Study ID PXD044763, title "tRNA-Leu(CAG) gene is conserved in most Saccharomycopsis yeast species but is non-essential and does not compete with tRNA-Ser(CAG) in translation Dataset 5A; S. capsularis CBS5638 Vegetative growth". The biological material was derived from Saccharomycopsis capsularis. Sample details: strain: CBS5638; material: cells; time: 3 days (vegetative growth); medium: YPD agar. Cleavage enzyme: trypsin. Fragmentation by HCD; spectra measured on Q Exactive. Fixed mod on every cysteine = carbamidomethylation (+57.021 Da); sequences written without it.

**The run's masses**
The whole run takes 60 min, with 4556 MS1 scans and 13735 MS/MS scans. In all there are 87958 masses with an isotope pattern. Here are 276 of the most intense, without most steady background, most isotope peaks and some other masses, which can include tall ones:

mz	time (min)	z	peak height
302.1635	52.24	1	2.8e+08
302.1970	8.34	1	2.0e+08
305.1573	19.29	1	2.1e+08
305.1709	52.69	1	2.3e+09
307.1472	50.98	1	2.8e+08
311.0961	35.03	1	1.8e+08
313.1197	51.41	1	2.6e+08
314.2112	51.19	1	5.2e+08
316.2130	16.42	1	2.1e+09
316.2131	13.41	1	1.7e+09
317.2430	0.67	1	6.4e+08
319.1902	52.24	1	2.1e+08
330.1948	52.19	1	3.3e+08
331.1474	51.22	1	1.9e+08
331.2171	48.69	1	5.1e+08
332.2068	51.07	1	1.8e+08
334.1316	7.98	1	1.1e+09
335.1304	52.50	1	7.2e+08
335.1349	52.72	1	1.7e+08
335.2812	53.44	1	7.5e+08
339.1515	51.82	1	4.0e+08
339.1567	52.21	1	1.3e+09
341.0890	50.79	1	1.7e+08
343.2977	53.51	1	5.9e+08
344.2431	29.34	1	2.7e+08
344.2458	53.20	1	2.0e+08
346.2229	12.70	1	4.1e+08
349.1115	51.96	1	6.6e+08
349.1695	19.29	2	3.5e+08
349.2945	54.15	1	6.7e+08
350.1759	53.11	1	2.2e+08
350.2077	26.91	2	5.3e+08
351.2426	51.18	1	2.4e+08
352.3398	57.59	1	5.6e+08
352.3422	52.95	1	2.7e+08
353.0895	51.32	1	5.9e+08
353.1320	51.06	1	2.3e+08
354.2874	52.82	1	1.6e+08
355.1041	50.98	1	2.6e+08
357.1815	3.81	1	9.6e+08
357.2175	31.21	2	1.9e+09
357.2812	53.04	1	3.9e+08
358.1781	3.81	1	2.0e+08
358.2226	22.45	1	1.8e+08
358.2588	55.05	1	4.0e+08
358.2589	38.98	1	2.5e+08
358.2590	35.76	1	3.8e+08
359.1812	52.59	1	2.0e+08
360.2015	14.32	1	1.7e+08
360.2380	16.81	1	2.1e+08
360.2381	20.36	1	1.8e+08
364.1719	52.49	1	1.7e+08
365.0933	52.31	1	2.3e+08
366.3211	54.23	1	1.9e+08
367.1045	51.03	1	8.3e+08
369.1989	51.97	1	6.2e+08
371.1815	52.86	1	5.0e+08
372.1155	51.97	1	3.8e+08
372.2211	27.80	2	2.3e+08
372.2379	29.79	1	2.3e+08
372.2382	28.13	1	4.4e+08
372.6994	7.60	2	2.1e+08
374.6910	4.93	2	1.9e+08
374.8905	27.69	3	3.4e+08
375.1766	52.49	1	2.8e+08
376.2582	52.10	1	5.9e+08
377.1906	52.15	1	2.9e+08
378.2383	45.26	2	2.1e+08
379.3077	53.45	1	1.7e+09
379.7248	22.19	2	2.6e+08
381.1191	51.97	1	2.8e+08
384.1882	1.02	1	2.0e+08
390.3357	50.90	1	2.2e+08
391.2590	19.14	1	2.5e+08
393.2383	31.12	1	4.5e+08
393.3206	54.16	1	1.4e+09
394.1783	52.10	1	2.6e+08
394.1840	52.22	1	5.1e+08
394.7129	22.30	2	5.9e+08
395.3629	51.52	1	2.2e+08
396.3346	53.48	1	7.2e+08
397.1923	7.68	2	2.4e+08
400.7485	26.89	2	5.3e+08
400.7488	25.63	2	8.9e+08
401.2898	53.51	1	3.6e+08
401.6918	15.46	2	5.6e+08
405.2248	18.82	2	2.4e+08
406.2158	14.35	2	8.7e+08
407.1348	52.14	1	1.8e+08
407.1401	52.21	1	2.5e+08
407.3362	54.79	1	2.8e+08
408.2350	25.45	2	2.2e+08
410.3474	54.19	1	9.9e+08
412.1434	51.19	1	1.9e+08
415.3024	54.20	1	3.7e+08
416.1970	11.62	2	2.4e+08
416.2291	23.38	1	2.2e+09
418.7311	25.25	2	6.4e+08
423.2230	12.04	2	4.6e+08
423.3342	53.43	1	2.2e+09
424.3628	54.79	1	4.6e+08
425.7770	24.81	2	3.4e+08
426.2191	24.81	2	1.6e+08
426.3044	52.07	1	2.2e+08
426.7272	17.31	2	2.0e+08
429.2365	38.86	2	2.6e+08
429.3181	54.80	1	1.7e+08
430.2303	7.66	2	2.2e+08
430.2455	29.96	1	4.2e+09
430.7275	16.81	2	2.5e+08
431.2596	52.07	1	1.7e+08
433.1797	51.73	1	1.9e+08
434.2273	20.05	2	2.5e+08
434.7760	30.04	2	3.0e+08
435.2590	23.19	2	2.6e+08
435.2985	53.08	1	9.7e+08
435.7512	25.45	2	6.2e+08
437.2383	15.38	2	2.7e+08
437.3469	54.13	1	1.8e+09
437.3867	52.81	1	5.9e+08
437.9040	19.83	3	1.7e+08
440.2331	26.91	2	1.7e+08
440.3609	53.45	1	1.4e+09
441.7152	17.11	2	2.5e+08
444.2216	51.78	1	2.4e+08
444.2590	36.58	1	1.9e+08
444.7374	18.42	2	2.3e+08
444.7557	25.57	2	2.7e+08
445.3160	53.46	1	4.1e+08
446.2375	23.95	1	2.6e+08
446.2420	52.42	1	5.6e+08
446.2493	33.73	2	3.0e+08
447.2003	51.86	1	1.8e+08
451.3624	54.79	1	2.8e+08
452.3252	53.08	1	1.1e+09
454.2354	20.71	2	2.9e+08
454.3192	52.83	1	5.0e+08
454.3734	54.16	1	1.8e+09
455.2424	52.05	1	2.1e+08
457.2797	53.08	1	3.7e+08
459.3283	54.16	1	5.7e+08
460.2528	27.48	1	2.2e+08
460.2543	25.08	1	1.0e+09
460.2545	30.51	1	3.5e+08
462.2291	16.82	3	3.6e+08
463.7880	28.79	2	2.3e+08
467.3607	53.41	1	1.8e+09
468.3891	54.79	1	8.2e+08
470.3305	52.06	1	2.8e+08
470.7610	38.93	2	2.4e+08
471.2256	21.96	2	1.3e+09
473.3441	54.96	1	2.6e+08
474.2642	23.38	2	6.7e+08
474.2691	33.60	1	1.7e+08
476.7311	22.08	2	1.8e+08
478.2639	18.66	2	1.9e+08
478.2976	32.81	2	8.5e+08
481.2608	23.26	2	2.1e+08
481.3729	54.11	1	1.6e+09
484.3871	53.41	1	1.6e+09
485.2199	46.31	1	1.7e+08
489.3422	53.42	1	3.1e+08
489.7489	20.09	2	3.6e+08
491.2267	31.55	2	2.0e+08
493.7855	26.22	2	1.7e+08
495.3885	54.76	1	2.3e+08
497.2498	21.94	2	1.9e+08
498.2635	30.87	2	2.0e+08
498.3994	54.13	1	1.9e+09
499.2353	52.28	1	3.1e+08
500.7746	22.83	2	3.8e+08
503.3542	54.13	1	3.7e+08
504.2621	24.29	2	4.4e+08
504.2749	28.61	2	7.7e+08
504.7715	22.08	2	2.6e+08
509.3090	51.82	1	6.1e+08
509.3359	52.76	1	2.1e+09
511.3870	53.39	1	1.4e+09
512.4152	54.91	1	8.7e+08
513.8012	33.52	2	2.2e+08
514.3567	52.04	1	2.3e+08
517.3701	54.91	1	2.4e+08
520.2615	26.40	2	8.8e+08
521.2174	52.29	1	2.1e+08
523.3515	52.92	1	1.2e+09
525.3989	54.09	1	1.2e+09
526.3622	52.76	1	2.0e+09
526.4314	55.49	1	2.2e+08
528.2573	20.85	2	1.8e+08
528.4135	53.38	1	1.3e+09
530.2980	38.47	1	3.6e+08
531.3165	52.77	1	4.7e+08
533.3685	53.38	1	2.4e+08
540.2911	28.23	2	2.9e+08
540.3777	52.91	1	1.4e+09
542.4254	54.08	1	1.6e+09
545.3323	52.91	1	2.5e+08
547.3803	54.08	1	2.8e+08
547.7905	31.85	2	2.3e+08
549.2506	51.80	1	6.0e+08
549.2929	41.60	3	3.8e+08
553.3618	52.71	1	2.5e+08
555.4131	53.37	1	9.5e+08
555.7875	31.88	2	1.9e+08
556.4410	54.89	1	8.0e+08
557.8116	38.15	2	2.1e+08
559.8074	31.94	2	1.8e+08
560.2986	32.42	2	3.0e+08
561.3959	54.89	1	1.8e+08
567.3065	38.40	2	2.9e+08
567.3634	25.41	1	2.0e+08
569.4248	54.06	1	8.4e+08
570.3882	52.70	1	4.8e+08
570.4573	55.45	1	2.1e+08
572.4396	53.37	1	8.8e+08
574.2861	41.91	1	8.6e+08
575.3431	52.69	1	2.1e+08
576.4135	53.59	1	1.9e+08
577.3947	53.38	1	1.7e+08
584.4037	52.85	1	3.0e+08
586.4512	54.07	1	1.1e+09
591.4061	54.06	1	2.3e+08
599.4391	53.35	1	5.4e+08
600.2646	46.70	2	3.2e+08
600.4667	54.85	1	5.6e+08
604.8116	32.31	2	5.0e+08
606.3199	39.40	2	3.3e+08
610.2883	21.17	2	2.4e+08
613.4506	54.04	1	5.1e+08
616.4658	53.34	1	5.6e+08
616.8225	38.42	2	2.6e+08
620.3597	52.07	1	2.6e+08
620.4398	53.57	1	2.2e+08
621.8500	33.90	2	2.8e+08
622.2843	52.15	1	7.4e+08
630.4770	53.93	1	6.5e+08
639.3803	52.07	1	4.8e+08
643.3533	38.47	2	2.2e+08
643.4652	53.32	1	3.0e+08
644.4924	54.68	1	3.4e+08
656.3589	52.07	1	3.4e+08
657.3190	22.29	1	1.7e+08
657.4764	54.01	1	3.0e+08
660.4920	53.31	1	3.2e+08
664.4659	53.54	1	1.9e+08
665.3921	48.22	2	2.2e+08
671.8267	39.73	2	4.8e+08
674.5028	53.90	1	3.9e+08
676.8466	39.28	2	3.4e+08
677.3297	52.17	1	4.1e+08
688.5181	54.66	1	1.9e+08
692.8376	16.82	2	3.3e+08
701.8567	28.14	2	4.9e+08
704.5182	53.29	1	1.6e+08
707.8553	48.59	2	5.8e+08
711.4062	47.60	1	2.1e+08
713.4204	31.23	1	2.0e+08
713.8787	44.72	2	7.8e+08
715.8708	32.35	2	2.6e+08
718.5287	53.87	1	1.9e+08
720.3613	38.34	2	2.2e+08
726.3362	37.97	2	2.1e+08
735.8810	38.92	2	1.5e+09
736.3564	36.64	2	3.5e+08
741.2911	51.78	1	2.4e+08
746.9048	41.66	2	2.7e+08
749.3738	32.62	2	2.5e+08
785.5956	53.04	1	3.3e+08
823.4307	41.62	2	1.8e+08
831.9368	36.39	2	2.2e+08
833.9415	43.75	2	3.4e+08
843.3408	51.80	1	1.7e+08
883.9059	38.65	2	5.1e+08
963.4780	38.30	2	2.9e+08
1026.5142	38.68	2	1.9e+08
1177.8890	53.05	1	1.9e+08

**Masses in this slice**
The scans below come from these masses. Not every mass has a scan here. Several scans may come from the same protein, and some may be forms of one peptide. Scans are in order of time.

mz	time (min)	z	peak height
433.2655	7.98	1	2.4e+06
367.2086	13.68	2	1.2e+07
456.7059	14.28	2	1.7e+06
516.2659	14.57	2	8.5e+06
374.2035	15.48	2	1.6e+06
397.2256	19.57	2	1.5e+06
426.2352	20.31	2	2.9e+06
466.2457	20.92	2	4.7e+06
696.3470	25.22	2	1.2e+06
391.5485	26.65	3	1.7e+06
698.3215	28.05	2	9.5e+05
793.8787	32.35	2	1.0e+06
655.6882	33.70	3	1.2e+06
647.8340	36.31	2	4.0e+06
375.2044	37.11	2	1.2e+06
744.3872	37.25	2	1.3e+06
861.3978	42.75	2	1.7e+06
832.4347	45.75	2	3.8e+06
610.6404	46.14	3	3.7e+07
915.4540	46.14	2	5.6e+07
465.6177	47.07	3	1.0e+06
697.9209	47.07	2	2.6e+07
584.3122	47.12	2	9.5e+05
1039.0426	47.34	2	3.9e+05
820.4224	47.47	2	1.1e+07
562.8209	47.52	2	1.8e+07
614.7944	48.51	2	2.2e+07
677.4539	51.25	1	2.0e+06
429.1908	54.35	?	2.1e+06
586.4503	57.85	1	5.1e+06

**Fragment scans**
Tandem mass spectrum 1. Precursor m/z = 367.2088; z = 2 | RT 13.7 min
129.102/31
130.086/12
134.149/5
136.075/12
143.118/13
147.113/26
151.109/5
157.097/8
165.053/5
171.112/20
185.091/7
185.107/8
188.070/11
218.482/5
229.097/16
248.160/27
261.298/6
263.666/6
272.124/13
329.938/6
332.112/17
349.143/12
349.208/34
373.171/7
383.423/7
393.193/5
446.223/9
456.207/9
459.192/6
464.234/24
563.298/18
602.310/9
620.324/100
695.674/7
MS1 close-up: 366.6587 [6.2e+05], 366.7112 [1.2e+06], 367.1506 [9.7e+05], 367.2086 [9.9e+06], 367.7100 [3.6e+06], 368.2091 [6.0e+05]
Peak annotations: none made
Ranking: none found

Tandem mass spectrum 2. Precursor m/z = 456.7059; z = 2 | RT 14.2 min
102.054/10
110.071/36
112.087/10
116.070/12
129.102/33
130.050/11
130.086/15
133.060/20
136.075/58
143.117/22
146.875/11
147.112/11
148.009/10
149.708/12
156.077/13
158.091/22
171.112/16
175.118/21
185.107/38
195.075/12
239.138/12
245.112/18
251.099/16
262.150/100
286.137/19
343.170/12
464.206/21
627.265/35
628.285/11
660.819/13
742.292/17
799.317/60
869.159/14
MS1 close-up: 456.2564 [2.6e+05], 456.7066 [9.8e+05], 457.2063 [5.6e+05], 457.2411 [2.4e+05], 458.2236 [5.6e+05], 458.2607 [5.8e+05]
Peak annotations: {"y1 +R": 175.12, "y2 +S": 262.15, "y4 +SD": 464.21, "y5 +Y": 627.27, "y6 +D": 742.29, "y7 +G": 799.32, "b2 +LG": 171.11, "b3 +D": 286.14, "y1-NH3": 158.09, "a2": 143.12, "internal YS": 251.10, "immonium R-NH3": 112.09, "immonium Y": 136.08}
Ranking:
* LGDYSDSR: 99%
From: Mitochondrial fission 1 protein (DASC09_045190, A0AAV5QR23, Saccharomycopsis crataegensis)

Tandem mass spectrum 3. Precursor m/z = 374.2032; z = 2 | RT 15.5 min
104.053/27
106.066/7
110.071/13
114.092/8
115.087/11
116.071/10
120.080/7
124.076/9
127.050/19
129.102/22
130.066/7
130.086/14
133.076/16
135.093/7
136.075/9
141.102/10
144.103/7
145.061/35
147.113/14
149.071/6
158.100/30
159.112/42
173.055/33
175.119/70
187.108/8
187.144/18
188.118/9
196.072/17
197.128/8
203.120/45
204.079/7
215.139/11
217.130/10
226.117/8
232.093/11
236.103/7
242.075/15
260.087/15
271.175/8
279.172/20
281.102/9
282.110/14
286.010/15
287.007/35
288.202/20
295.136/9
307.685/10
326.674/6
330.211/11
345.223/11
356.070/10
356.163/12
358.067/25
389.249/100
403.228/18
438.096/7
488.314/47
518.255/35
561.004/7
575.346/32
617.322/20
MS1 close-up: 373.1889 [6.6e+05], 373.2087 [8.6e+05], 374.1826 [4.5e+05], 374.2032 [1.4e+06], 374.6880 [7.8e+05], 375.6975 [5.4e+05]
Peak annotations: {"y1 +R": 175.12, "y2 +L": 288.20, "y3 +T": 389.25, "y4 +V": 488.31, "y5 +S": 575.35, "b2 +DG": 173.06, "b3 +S": 260.09, "y2-NH3": 271.18, "y5-H2O^2": 279.17, "y6-H2O^2": 307.69, "b3-H2O": 242.08, "a2": 145.06, "a3": 232.09}
Ranking:
* DGSVTLR: 95%
From: glycine--tRNA ligase (DASC09_035270, A0AAV5QNU7, Saccharomycopsis crataegensis)

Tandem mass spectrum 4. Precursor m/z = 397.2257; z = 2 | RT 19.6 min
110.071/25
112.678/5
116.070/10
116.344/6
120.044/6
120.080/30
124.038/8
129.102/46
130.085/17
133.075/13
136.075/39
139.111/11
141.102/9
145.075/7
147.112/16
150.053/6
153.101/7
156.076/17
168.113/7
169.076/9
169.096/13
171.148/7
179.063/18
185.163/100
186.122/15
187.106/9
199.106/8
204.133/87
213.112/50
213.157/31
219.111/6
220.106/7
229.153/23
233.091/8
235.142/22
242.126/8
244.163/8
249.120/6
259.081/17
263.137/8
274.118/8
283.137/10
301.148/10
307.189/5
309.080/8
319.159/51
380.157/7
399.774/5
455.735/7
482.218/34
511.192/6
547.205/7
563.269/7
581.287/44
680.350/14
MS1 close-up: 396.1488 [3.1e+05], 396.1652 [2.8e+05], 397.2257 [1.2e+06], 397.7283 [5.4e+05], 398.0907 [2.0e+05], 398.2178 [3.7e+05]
Peak annotations: {"y1 +K": 147.11, "y2 +G": 204.13, "y3 +D": 319.16, "y4 +Y": 482.22, "y5 +V": 581.29, "y6 +V": 680.35, "b2 +IV": 213.16, "y1-H2O": 129.10, "y1-NH3": 130.09, "y2-H2O": 186.12, "y2-NH3": 187.11, "y3-H2O": 301.15, "y5-H2O": 563.27, "a2": 185.16, "internal VY-CO": 235.14, "internal VY": 263.14, "immonium Y": 136.08}
Ranking:
* IVVYDGK: 99%
From: Aip1 protein (DASC09_056300, A0AAV5QUB3, Saccharomycopsis crataegensis)

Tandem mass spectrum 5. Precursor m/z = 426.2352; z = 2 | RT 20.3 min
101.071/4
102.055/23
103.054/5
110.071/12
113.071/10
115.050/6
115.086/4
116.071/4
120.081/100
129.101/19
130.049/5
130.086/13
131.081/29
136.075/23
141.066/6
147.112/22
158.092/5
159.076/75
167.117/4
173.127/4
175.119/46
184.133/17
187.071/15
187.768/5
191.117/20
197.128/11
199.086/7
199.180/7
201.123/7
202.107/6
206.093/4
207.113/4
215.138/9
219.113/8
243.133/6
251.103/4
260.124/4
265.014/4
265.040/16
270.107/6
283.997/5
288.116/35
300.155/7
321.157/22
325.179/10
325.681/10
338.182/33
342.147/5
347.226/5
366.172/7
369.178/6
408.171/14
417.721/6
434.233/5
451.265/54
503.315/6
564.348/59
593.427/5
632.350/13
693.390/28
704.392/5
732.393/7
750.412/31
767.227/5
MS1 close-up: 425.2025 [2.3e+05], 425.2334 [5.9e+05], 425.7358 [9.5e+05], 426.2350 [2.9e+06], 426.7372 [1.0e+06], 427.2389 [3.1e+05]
Peak annotations: {"y1 +R": 175.12, "y2 +Y": 338.18, "y3 +I": 451.27, "y4 +I": 564.35, "y5 +Q(deam)": 693.39, "y6 +G": 750.41, "b2 +TG": 159.08, "b3 +Q(deam)": 288.12, "y1-NH3": 158.09, "y2-NH3": 321.16, "b2-H2O": 141.07, "b3-H2O": 270.11, "a2": 131.08, "a3": 260.12, "precursor-NH3^2": 417.72, "internal GQ(deam)": 187.07, "internal Q(deam)I-CO": 215.14, "internal Q(deam)I": 243.13, "internal GQ(deam)I": 300.16, "immonium Y": 136.08}
Ranking:
* TGQ(deam)IIYR: 99%
From: Large ribosomal subunit protein bL27m (DASC09_039590, A0AAV5QPP1, Saccharomycopsis crataegensis)

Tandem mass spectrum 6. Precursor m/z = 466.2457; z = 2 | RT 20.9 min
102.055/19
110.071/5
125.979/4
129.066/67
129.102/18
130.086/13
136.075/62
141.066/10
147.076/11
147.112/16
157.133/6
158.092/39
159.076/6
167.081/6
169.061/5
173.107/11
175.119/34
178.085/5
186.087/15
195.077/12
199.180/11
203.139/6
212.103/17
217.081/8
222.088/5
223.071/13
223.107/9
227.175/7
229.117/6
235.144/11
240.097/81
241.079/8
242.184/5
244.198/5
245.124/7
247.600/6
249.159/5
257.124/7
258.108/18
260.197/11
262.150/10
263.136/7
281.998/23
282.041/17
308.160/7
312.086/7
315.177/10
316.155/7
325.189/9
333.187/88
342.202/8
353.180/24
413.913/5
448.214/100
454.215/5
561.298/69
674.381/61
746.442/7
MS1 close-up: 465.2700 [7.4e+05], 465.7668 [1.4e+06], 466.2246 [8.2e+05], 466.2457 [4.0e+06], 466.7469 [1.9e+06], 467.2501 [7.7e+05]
Peak annotations: {"y1 +R": 175.12, "y2 +S": 262.15, "y3 +A": 333.19, "y4 +D": 448.21, "y5 +L": 561.30, "y6 +L": 674.38, "b2 +EQ": 258.11, "y1-NH3": 158.09, "y2-NH3": 245.12, "y3-H2O": 315.18, "b2-H2O": 240.10, "b2-NH3": 241.08, "b3-H2O": 353.18, "a1": 102.06, "internal AS-H2O": 141.07, "internal AS": 159.08, "internal LL-CO": 199.18, "internal LL": 227.18, "internal LD": 229.12, "internal LLD": 342.20}
Ranking:
* EQLLDASR: 98%
From: Ankyrin (DASC09_045090, A0AAV5QRV5, Saccharomycopsis crataegensis)

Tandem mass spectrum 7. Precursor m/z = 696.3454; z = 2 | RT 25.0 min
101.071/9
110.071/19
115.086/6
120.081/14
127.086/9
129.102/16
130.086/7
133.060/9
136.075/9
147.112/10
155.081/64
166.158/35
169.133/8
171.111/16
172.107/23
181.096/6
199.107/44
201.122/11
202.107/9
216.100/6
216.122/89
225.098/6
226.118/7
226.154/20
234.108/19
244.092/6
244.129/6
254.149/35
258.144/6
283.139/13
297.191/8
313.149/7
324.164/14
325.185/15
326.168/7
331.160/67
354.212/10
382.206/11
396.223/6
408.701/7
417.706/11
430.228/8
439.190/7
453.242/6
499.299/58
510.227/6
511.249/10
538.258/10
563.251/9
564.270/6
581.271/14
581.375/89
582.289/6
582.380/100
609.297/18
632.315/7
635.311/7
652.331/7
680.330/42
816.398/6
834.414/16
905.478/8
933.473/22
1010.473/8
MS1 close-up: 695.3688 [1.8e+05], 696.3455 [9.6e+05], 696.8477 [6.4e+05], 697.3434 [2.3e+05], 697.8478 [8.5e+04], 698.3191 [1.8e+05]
Peak annotations: {"y1 +N": 133.06, "y2 +T": 234.11, "y3 +P": 331.16, "y4 +V": 430.23, "y13^2": 632.32, "b3 +GAP": 226.12, "b4 +G": 283.14, "b5 +V": 382.21, "b6 +A": 453.24, "y2-H2O": 216.10, "y3-H2O": 313.15, "a2": 101.07, "a5": 354.21, "immonium H": 110.07}
Ranking:
* GAPGVAADVSHVPTN: 99%
From: Malate dehydrogenase (DASC09_047050, A0AAV5QS28, Saccharomycopsis crataegensis)

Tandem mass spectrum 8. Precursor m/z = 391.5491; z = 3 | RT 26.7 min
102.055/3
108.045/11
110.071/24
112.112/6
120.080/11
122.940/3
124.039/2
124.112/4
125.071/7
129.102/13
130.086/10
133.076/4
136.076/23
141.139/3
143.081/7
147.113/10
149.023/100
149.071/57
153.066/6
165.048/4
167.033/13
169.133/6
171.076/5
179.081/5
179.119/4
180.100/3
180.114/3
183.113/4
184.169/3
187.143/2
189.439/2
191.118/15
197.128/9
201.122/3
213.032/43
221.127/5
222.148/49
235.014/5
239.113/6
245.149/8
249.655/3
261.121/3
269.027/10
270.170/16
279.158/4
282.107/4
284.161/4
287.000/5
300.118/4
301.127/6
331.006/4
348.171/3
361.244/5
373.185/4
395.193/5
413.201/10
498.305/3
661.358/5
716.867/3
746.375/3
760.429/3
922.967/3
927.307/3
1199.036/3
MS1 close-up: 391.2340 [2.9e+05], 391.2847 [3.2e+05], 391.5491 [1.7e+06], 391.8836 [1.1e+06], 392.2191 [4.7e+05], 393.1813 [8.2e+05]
Peak annotations: {"y1 +K": 147.11, "y3 +TL": 361.24, "y4 +H": 498.31, "y4^2": 249.66, "y5 +Y": 661.36, "y6 +V": 760.43, "b2 +(+26)-IG": 197.13, "b3 +S": 284.16, "b4 +E": 413.20, "y1-H2O": 129.10, "y1-NH3": 130.09, "b2-H2O": 179.12, "b4-H2O": 395.19, "a1": 112.11, "a2": 169.13, "immonium E": 102.06, "immonium H": 110.07, "immonium Y": 136.08}
Ranking:
* (+26)-IGSEVYHTLK: 70%
From: phosphopyruvate hydratase (DASC09_020680, A0AAV5QIS0, Saccharomycopsis crataegensis), if the peptide is right

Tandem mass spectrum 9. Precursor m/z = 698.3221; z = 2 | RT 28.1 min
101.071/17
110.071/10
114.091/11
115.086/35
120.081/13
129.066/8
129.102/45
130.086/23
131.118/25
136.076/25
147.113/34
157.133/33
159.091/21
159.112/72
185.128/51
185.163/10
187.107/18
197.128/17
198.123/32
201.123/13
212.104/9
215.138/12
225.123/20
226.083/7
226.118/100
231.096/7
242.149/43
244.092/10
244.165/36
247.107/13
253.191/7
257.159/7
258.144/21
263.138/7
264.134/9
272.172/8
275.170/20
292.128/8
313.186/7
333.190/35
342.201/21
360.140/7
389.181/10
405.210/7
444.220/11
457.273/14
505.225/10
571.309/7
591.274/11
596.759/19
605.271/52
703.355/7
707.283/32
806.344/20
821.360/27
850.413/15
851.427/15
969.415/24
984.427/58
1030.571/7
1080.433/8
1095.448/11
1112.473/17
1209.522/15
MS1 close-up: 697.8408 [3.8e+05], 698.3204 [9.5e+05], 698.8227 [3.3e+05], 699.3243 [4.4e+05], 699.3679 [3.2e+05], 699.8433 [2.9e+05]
Peak annotations: {"y1 +K": 147.11, "y2 +W": 333.19, "y4 +EE": 591.27, "y6 +TE": 821.36, "y7 +Y": 984.43, "y8 +Q": 1112.47, "y9 +P": 1209.52, "y9^2": 605.27, "b2 +SV": 187.11, "y1-H2O": 129.10, "y1-NH3": 130.09, "y3-H2O": 444.22, "y8-NH3": 1095.45, "y9-NH3^2": 596.76, "a2": 159.11, "internal TEE": 360.14, "internal PQY": 389.18, "immonium Q": 101.07, "immonium Y": 136.08, "immonium W": 159.09}
Ranking:
* SVPQYTEEEWK: 99%
From: Coatomer subunit gamma (DASC09_059120, A0AAV5QUP4, Saccharomycopsis crataegensis)

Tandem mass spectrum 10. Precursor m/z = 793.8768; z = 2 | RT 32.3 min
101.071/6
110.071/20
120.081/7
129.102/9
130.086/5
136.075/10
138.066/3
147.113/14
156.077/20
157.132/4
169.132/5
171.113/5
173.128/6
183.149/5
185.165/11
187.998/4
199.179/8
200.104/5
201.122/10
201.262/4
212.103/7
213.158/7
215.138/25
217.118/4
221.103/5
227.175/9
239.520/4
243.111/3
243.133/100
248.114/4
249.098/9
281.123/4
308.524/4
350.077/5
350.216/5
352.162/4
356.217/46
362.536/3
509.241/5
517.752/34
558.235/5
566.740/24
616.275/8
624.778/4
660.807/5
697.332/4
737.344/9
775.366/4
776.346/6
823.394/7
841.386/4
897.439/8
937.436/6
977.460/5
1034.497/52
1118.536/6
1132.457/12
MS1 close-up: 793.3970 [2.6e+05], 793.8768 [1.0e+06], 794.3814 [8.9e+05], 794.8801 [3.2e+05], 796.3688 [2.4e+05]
Peak annotations: none made
Ranking: no peptide assigned

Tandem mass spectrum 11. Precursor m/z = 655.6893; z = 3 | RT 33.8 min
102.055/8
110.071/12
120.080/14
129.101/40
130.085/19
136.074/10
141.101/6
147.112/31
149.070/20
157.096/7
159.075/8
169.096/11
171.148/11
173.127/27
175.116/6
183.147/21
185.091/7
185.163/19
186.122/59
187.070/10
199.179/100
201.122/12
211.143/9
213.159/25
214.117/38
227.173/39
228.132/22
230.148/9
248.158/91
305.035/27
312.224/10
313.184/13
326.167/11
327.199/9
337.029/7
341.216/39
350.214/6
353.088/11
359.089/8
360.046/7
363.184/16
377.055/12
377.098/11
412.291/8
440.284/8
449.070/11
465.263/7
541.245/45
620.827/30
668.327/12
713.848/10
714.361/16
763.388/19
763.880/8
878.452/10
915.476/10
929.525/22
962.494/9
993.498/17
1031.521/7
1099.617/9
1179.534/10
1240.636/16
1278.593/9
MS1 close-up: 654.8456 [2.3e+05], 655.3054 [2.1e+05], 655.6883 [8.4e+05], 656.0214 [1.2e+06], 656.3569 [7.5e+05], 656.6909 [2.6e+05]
Peak annotations: {"y1 +K": 147.11, "y2 +T": 248.16, "y3 +N(deam)": 363.18, "y8": 915.48, "y11 +PID": 1240.64, "y11^2": 620.83, "y13^2 +GE": 713.85, "y14^2 +V": 763.39, "b2 +II": 227.17, "b3 +N": 341.22, "b4 +V": 440.28, "y1-H2O": 129.10, "y1-NH3": 130.09, "y2-H2O": 230.15, "a2": 199.18, "a4": 412.29, "internal NVV": 313.18, "internal PID": 326.17, "internal INV": 327.20, "internal PIDERG": 668.33, "immonium E": 102.06}
Ranking:
* IINVVGEPIDERGPIN(deam)TK: 90%
From: ATP synthase subunit beta (DASC09_041120, A0AAV5QQN3, Saccharomycopsis crataegensis)

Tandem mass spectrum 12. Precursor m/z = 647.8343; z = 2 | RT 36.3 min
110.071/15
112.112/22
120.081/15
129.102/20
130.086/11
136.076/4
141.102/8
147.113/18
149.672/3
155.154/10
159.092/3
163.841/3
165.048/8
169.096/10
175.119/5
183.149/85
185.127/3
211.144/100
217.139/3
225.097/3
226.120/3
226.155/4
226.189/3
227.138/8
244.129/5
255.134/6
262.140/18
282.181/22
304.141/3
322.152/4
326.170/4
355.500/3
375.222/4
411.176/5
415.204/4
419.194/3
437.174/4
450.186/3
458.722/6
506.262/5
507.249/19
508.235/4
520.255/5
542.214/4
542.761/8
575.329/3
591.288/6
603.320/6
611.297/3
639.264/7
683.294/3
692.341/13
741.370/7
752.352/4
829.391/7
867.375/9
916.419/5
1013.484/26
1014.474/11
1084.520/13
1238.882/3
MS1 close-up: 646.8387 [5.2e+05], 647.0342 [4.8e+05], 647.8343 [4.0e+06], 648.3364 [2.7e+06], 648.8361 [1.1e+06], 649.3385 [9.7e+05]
Peak annotations: {"y1 +K": 147.11, "y2 +D": 262.14, "y3 +L": 375.22, "y4 +M": 506.26, "y5 +W": 692.34, "y6 +H": 829.39, "y6^2": 415.20, "y7 +S": 916.42, "y7^2": 458.72, "y8 +P": 1013.48, "y8^2": 507.25, "y9 +A": 1084.52, "y9^2": 542.76, "b2 +(+26)-LA": 211.14, "b3 +A": 282.18, "b6 +PSH": 603.32, "y1-H2O": 129.10, "y1-NH3": 130.09, "y2-H2O": 244.13, "a1": 112.11, "a2": 183.15, "a6": 575.33, "internal AP-CO": 141.10, "internal AP": 169.10, "internal SH": 225.10, "internal PSH-H2O": 304.14, "internal PSH": 322.15, "internal SHW": 411.18, "internal SHWM": 542.21, "internal PSHWM": 639.26, "internal PSHWML": 752.35, "immonium H": 110.07, "immonium W": 159.09}
Ranking:
* (+26)-LAAPSHWMLDK: 65%
From: 40S ribosomal protein S4 (DASC09_021130, A0AAV5QIW6, Saccharomycopsis crataegensis), if the peptide is right

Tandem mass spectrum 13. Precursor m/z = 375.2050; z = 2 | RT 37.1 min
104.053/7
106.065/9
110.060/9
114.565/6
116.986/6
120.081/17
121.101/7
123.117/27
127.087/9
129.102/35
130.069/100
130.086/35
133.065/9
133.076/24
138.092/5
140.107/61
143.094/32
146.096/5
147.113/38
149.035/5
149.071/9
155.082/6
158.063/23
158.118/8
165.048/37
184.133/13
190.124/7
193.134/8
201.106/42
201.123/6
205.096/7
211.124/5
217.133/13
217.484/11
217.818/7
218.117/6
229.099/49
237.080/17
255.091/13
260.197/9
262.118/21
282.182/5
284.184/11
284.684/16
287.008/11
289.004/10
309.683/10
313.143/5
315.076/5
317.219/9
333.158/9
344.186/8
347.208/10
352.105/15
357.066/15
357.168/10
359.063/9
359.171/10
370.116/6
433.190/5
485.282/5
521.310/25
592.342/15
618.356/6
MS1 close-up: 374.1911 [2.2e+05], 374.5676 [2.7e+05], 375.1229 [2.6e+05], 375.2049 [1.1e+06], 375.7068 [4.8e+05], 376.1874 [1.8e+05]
Peak annotations: {"y1 +K": 147.11, "y2 +L": 260.20, "y3 +G": 317.22, "y5 +FG": 521.31, "y6 +A": 592.34, "b1 +(+26)-M": 158.06, "b2 +A": 229.10, "b4 +FG": 433.19, "y1-H2O": 129.10, "y1-NH3": 130.09, "a1": 130.07, "a2": 201.11, "internal FGG": 262.12, "internal AFGG": 333.16, "immonium M": 104.05, "immonium F": 120.08}
Ranking:
* (+26)-MAFGGLK: 90%
From: Cytochrome c isoform 1 (DASC09_016170, A0AAV5QI83, Saccharomycopsis crataegensis)

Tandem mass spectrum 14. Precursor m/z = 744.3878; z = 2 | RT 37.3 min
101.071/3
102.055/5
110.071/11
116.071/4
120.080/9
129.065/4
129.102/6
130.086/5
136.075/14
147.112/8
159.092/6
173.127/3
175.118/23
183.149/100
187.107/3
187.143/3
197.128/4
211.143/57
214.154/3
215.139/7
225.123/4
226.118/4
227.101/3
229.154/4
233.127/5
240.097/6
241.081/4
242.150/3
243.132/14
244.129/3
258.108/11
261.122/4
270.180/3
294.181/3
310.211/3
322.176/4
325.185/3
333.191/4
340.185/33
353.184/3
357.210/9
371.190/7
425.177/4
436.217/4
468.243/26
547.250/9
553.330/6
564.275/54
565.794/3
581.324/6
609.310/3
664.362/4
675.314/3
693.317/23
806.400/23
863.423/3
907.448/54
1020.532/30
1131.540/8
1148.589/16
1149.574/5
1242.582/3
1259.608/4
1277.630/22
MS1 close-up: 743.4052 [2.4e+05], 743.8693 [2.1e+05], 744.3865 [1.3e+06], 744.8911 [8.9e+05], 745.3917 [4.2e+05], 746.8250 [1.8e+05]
Peak annotations: {"y1 +R": 175.12, "y4 +PYE": 564.28, "y5 +E": 693.32, "y6 +L": 806.40, "y7 +T": 907.45, "y8 +L": 1020.53, "y9 +Q": 1148.59, "y10 +E": 1277.63, "b2 +PL": 211.14, "b3 +E": 340.19, "b4 +Q": 468.24, "b5 +L": 581.32, "y4-NH3": 547.25, "y9-H2O^2": 565.79, "b3-H2O": 322.18, "b6-H2O": 664.36, "a2": 183.15, "a5": 553.33, "internal LT-CO": 187.14, "internal LT-H2O": 197.13, "internal QL-CO": 214.15, "internal LT": 215.14, "internal LE-H2O": 225.12, "internal EP": 227.10, "internal PY-CO": 233.13, "internal EQ-H2O": 240.10, "internal QL": 242.15, "internal LE": 243.13, "internal EQ": 258.11, "internal PY": 261.12, "internal LEQ": 371.19, "immonium Q": 101.07, "immonium E": 102.06, "immonium Y": 136.08}
Ranking:
* PLEQLTLEPYER: 99%
From: rRNA 2'-O-methyltransferase fibrillarin (DASC09_015990, A0AAV5QIP0, Saccharomycopsis crataegensis)

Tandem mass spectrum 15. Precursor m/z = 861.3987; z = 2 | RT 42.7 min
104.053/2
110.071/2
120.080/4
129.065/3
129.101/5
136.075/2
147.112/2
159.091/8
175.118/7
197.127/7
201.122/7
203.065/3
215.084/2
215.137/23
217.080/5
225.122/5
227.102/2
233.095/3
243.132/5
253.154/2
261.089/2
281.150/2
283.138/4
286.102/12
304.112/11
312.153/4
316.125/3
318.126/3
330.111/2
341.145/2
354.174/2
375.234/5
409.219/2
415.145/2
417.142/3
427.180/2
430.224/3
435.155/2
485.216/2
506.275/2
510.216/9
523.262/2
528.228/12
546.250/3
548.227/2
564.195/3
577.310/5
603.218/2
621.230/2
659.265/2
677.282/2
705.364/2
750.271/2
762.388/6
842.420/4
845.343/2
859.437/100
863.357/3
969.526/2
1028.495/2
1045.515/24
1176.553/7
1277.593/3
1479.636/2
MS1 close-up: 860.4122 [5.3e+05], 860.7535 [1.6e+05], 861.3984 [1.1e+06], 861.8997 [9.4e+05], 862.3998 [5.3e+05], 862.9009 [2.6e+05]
Peak annotations: {"y1 +R": 175.12, "y4 +M(ox)AL": 506.28, "y5 +A": 577.31, "y6 +Q": 705.36, "y7 +G": 762.39, "y8 +P": 859.44, "y8^2": 430.22, "y9 +W": 1045.52, "y9^2": 523.26, "y10 +M": 1176.55, "y11 +T": 1277.59, "b2 +EI": 243.13, "b6": 677.28, "b7 +W": 863.36, "y8-NH3": 842.42, "y9-NH3": 1028.50, "b2-H2O": 225.12, "b3-H2O": 312.15, "b4-H2O": 427.18, "b5-H2O": 528.23, "b6-H2O": 659.27, "b7-H2O": 845.34, "a2": 215.14, "internal IS": 201.12, "internal SD": 203.07, "internal TM-H2O": 215.08, "internal DT": 217.08, "internal TM": 233.10, "internal PGQ": 283.14, "internal SDT-H2O": 286.10, "internal SDT": 304.11, "internal MW": 318.13, "internal PGQA": 354.17, "immonium M": 104.05, "immonium W": 159.09}
Ranking:
* EISDTMWPGQAM(ox)ALR: 99%
From: Spermidine synthase (DASC09_013210, A0AAV5QH10, Saccharomycopsis crataegensis)

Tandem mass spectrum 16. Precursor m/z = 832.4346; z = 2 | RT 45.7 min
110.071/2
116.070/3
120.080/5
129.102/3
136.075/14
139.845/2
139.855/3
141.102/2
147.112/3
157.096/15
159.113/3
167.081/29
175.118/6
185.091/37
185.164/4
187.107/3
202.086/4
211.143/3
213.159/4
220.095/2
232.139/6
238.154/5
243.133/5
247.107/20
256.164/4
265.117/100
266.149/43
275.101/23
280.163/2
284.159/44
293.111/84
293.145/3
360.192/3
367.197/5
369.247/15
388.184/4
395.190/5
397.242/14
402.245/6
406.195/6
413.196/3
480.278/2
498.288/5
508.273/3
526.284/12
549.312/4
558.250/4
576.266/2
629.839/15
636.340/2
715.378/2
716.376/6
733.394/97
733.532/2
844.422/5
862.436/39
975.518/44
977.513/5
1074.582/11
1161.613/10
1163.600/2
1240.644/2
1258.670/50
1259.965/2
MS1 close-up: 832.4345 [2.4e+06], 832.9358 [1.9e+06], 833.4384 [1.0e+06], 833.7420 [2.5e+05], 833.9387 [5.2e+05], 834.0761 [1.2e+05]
Peak annotations: {"y1 +R": 175.12, "y2 +G": 232.14, "y4 +GL": 402.25, "y5 +F": 549.31, "y6 +S": 636.34, "y7 +P": 733.39, "y7^2": 367.20, "y8 +E": 862.44, "y9 +I": 975.52, "y10 +V": 1074.58, "y11 +S": 1161.61, "y12 +P": 1258.67, "y12^2": 629.84, "b2 +EY": 293.11, "b3 +I": 406.20, "y7-H2O": 715.38, "y8-H2O": 844.42, "b2-H2O": 275.10, "b3-H2O": 388.18, "a2": 265.12, "internal PS-CO": 157.10, "internal SV-CO": 159.11, "internal PS-H2O": 167.08, "internal PS": 185.09, "internal VI-CO": 185.16, "internal SV": 187.11, "internal IP": 211.14, "internal VI": 213.16, "internal IE": 243.13, "internal PSV-H2O": 266.15, "internal PSV": 284.16, "internal IPSV": 397.24, "internal PSVIE": 526.28, "immonium F": 120.08, "immonium Y": 136.08}
Ranking:
* EYIPSVIEPSFGLGR: 99%
From: glycine--tRNA ligase (DASC09_035270, A0AAV5QNU7, Saccharomycopsis crataegensis)

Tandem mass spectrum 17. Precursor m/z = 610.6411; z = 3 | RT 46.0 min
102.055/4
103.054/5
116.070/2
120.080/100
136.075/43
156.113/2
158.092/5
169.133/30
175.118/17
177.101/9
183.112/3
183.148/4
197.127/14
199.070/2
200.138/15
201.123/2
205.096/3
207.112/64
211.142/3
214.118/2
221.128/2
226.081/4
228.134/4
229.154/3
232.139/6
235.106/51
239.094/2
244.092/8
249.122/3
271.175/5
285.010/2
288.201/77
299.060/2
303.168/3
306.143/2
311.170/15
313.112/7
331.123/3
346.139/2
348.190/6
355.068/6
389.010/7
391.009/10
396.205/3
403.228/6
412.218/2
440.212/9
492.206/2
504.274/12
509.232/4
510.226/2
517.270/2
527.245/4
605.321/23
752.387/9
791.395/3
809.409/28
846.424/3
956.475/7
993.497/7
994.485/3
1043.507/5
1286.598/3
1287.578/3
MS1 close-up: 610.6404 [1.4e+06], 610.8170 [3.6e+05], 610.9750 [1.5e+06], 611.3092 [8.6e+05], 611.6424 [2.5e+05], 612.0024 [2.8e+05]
Peak annotations: {"y1 +R": 175.12, "y2 +L": 288.20, "y3 +D": 403.23, "y4 +T": 504.27, "y5 +T": 605.32, "y5^2": 303.17, "y6 +F": 752.39, "y7 +G": 809.41, "y8 +F": 956.48, "y9 +S": 1043.51, "y11 +NE": 1286.60, "b2 +AY": 235.11, "b3 +L": 348.19, "y1-NH3": 158.09, "y2-NH3": 271.18, "y7-H2O": 791.40, "y7-H2O^2": 396.21, "a2": 207.11, "internal PV-CO": 169.13, "internal FG-CO": 177.10, "internal LP-CO": 183.15, "internal PV": 197.13, "internal FG": 205.10, "internal LP": 211.14, "internal VN": 214.12, "internal FT-CO": 221.13, "internal NE-H2O": 226.08, "internal NE": 244.09, "internal FT": 249.12, "internal GFT": 306.14, "internal PVN": 311.17, "internal NES-H2O": 313.11, "internal NES": 331.12, "internal PVNE": 440.21, "internal PVNES": 527.25, "immonium E": 102.06, "immonium F": 120.08, "immonium Y": 136.08}
Ranking:
* AYLPVNESFGFTTDLR: 99%
From: Elongation factor 2 (DASC09_040460, A0AAV5QQ82, Saccharomycopsis crataegensis)

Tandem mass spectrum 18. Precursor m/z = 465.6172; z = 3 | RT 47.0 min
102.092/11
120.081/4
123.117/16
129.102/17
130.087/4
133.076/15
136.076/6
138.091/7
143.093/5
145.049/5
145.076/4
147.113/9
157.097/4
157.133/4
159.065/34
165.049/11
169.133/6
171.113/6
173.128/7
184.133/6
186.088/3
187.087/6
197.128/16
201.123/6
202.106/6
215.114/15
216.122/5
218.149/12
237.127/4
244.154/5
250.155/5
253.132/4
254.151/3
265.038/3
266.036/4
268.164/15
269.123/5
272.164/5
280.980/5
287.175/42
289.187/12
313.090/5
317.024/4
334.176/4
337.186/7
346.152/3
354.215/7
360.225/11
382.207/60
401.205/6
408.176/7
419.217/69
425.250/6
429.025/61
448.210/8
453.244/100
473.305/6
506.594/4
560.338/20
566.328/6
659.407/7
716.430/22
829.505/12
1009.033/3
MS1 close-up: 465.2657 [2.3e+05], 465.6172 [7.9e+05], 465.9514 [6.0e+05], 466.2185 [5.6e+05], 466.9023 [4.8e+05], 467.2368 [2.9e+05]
Peak annotations: {"y1 +K": 147.11, "y2 +A": 218.15, "y3 +A": 289.19, "y4 +A": 360.23, "y5 +L": 473.31, "y6 +S": 560.34, "y7 +V": 659.41, "y8 +G": 716.43, "y9 +L": 829.51, "b2 +(+26)-LG": 197.13, "b3 +A": 268.16, "b4 +N": 382.21, "b5 +A": 453.24, "b6 +I": 566.33, "y1-H2O": 129.10, "y1-NH3": 130.09, "y2-NH3": 201.12, "y3-NH3": 272.16, "b3-H2O": 250.16, "a2": 169.13, "a4": 354.22, "a5": 425.25, "internal GV": 157.10, "internal LG": 171.11, "internal AN": 186.09}
Ranking:
* (+26)-LGANAILGVSLAAAK: 90%
From: phosphopyruvate hydratase (DASC09_020680, A0AAV5QIS0, Saccharomycopsis crataegensis)

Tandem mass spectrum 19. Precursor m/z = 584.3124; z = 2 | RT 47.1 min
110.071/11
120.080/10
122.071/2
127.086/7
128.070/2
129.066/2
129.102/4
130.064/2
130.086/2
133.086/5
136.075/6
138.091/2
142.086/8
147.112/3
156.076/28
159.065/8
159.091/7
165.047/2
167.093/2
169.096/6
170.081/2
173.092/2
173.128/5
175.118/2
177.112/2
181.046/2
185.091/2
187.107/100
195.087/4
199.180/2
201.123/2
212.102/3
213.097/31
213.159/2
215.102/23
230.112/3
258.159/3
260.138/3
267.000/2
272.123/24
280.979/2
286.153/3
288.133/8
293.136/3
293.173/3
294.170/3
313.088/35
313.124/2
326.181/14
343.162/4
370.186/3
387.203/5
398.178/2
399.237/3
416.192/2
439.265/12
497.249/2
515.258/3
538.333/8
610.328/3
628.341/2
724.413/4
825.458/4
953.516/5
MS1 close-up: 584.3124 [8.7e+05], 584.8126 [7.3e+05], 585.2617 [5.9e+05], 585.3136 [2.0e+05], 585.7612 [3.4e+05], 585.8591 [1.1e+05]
Peak annotations: {"y1 +H": 156.08, "y2 +G": 213.10, "y3 +L": 326.18, "y4 +I": 439.27, "y5 +V": 538.33, "y6 +W": 724.41, "y7 +T": 825.46, "y9 +GA": 953.52, "b2 +DV": 215.10, "b3 +G": 272.12, "b4 +A": 343.16, "y2-H2O": 195.09, "a2": 187.11, "internal GA": 129.07, "internal AT": 173.09, "internal GAT-H2O": 212.10, "internal VI": 213.16, "internal GAT": 230.11, "internal WV-CO": 258.16, "internal TW-CO": 260.14, "internal WV": 286.15, "internal TW": 288.13, "internal TWV": 387.20, "internal WVI": 399.24, "internal GATW": 416.19, "immonium H": 110.07, "immonium W": 159.09}
Ranking:
* DVGATWVILGH: 99%
From: Triosephosphate isomerase (DASC09_015520, A0AAV5QHG6, Saccharomycopsis crataegensis)

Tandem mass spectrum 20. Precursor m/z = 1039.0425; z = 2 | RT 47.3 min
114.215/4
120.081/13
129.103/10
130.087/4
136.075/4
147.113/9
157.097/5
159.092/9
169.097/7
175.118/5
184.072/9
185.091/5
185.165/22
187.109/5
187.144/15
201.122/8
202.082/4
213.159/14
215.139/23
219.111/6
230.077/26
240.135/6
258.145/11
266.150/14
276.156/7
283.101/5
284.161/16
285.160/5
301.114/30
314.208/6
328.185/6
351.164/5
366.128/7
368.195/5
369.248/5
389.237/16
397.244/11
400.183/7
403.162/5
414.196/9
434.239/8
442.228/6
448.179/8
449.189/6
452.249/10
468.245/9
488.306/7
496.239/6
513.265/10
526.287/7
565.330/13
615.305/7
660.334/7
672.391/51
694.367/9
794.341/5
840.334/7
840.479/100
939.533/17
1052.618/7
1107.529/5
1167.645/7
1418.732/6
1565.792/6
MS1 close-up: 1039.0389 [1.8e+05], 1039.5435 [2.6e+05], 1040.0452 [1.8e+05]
Peak annotations: {"y1 +K": 147.11, "y2 +E": 276.16, "y3 +I": 389.24, "y4 +V": 488.31, "y6 +PS": 672.39, "y8 +PA": 840.48, "y11 +DLV": 1167.65, "b2 +VL": 213.16, "b3 +N(deam)": 328.19, "b4 +N": 442.23, "b5 +A": 513.27, "b6 +F": 660.33, "y1-H2O": 129.10, "y1-NH3": 130.09, "y2-H2O": 258.15, "b5-NH3": 496.24, "a2": 185.17, "internal PS-CO": 157.10, "internal PA": 169.10, "internal PS": 185.09, "internal SV": 187.11, "internal N(deam)N-CO": 202.08, "internal AF": 219.11, "internal N(deam)N": 230.08, "internal PAP": 266.15, "internal PSV": 284.16, "internal N(deam)NA": 301.11, "internal SYD": 366.13, "internal PSVI": 397.24, "internal LN(deam)NA": 414.20, "internal N(deam)NAF": 448.18, "internal PAPSV": 452.25, "internal PSVIE": 526.29, "internal PAPSVI": 565.33, "immonium F": 120.08, "immonium Y": 136.08}
Ranking:
* VLN(deam)NAFSYDLVPAPSVIEK: 95%
From: Cytochrome c oxidase subunit 6, mitochondrial (DASC09_018970, A0AAV5QIE4, Saccharomycopsis crataegensis)

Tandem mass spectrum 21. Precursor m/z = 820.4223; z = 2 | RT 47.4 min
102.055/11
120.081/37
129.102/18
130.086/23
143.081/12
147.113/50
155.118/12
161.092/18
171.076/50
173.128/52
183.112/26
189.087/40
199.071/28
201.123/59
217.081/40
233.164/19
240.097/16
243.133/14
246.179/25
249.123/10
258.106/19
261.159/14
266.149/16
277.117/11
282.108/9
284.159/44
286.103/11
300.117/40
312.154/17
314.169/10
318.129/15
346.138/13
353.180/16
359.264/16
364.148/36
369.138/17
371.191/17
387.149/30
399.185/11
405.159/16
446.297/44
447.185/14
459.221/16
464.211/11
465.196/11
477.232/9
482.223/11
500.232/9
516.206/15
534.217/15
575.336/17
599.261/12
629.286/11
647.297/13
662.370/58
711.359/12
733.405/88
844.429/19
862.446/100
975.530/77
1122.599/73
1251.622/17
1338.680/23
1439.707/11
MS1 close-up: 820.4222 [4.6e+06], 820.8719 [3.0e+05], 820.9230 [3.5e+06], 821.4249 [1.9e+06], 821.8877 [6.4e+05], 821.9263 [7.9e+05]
Peak annotations: none made
Ranking: not identified

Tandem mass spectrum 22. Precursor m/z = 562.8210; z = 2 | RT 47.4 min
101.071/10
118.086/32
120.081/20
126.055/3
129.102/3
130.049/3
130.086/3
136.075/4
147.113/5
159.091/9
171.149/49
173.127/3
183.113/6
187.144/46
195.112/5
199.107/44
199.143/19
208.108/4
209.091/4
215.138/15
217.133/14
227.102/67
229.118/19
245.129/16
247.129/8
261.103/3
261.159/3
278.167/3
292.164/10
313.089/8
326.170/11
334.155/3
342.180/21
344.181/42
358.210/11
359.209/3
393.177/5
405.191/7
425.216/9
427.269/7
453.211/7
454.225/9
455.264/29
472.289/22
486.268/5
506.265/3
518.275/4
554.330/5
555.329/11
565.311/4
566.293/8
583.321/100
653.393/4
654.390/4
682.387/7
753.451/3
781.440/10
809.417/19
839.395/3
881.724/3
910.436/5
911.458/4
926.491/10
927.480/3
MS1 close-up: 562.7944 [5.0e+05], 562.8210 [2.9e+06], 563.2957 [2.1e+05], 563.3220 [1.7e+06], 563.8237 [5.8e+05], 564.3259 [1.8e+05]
Peak annotations: none made
Ranking: not identified

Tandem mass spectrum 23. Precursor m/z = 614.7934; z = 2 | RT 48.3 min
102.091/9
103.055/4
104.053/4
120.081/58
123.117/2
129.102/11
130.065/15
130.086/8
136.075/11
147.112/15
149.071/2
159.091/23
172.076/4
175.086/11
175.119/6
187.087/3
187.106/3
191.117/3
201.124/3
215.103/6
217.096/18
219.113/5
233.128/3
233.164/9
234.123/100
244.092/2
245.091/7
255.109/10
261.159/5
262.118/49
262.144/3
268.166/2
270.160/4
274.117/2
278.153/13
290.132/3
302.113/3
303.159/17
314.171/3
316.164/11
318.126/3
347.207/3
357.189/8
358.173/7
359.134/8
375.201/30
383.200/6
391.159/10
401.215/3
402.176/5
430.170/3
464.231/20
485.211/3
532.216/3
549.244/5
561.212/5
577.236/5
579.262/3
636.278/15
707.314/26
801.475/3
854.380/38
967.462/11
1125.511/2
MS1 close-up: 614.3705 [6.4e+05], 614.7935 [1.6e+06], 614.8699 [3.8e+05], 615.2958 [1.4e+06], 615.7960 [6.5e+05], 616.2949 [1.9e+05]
Peak annotations: {"y1 +K": 147.11, "y2 +M": 278.15, "y3 +W": 464.23, "y4 +D": 579.26, "y5 +G": 636.28, "y6 +A": 707.31, "y7 +F": 854.38, "y8 +L": 967.46, "b2 +NF": 262.12, "b3 +L": 375.20, "y1-H2O": 129.10, "y1-NH3": 130.09, "b2-NH3": 245.09, "b3-H2O": 357.19, "b3-NH3": 358.17, "a2": 234.12, "a3": 347.21, "internal FA-CO": 191.12, "internal FA": 219.11, "internal FL-CO": 233.16, "internal AGD": 244.09, "internal FL": 261.16, "internal DW-CO": 274.12, "internal WM-CO": 290.13, "internal DW": 302.11, "internal WM": 318.13, "internal GDW": 359.13, "internal FAGD": 391.16, "internal AGDW": 430.17, "immonium M": 104.05, "immonium F": 120.08, "immonium W": 159.09}
Ranking:
* NFLFAGDWMK: 99%
From: Carboxypeptidase (DASC09_019470, A0AAV5QJ30, Saccharomycopsis crataegensis)

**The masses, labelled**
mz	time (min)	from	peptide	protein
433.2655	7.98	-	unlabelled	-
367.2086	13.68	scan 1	unlabelled	-
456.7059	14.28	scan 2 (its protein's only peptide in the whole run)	LGDYSDSR	Mitochondrial fission 1 protein (A0AAV5QR23) (rests on one peptide)
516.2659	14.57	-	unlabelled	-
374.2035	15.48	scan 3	DGSVTLR	glycine--tRNA ligase (A0AAV5QNU7)
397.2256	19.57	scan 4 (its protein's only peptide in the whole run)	IVVYDGK	Aip1 protein (A0AAV5QUB3) (rests on one peptide)
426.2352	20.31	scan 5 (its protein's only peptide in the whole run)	TGQ(deam)IIYR	Large ribosomal subunit protein bL27m (A0AAV5QPP1) (rests on one peptide)
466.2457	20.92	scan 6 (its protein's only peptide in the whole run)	EQLLDASR	Ankyrin (A0AAV5QRV5) (rests on one peptide)
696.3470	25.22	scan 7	GAPGVAADVSHVPTN	Malate dehydrogenase (A0AAV5QS28)
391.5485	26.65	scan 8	(+26)-IGSEVYHTLK (uncertain)	phosphopyruvate hydratase (A0AAV5QIS0), if the peptide is right
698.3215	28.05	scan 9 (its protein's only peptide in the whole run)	SVPQYTEEEWK	Coatomer subunit gamma (A0AAV5QUP4) (rests on one peptide)
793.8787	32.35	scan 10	unlabelled	-
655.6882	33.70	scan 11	IINVVGEPIDERGPIN(deam)TK	ATP synthase subunit beta (A0AAV5QQN3)
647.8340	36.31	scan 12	(+26)-LAAPSHWMLDK (uncertain)	40S ribosomal protein S4 (A0AAV5QIW6), if the peptide is right
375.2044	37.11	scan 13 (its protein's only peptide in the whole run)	(+26)-MAFGGLK	Cytochrome c isoform 1 (A0AAV5QI83) (rests on one peptide)
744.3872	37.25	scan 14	PLEQLTLEPYER	rRNA 2'-O-methyltransferase fibrillarin (A0AAV5QIP0)
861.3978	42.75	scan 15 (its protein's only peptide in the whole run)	EISDTMWPGQAM(ox)ALR	Spermidine synthase (A0AAV5QH10) (rests on one peptide)
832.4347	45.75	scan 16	EYIPSVIEPSFGLGR	glycine--tRNA ligase (A0AAV5QNU7)
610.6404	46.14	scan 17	AYLPVNESFGFTTDLR	Elongation factor 2 (A0AAV5QQ82)
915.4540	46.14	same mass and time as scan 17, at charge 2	AYLPVNESFGFTTDLR	Elongation factor 2 (A0AAV5QQ82)
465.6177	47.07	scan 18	(+26)-LGANAILGVSLAAAK	phosphopyruvate hydratase (A0AAV5QIS0)
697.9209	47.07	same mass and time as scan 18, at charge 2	(+26)-LGANAILGVSLAAAK	phosphopyruvate hydratase (A0AAV5QIS0)
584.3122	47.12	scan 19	DVGATWVILGH	Triosephosphate isomerase (A0AAV5QHG6)
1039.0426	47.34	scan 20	VLN(deam)NAFSYDLVPAPSVIEK	Cytochrome c oxidase subunit 6, mitochondrial (A0AAV5QIE4)
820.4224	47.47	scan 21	unlabelled	-
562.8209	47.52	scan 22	unlabelled	-
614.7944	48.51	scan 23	NFLFAGDWMK	Carboxypeptidase (A0AAV5QJ30)
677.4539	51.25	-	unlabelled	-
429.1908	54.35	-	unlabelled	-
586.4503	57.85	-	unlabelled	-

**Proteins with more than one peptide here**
- Scans 3 and 16: 2 peptides of glycine--tRNA ligase (DASC09_035270, A0AAV5QNU7, Saccharomycopsis crataegensis). These scans cover residues 578-592 and 688-694 of its 739 residues.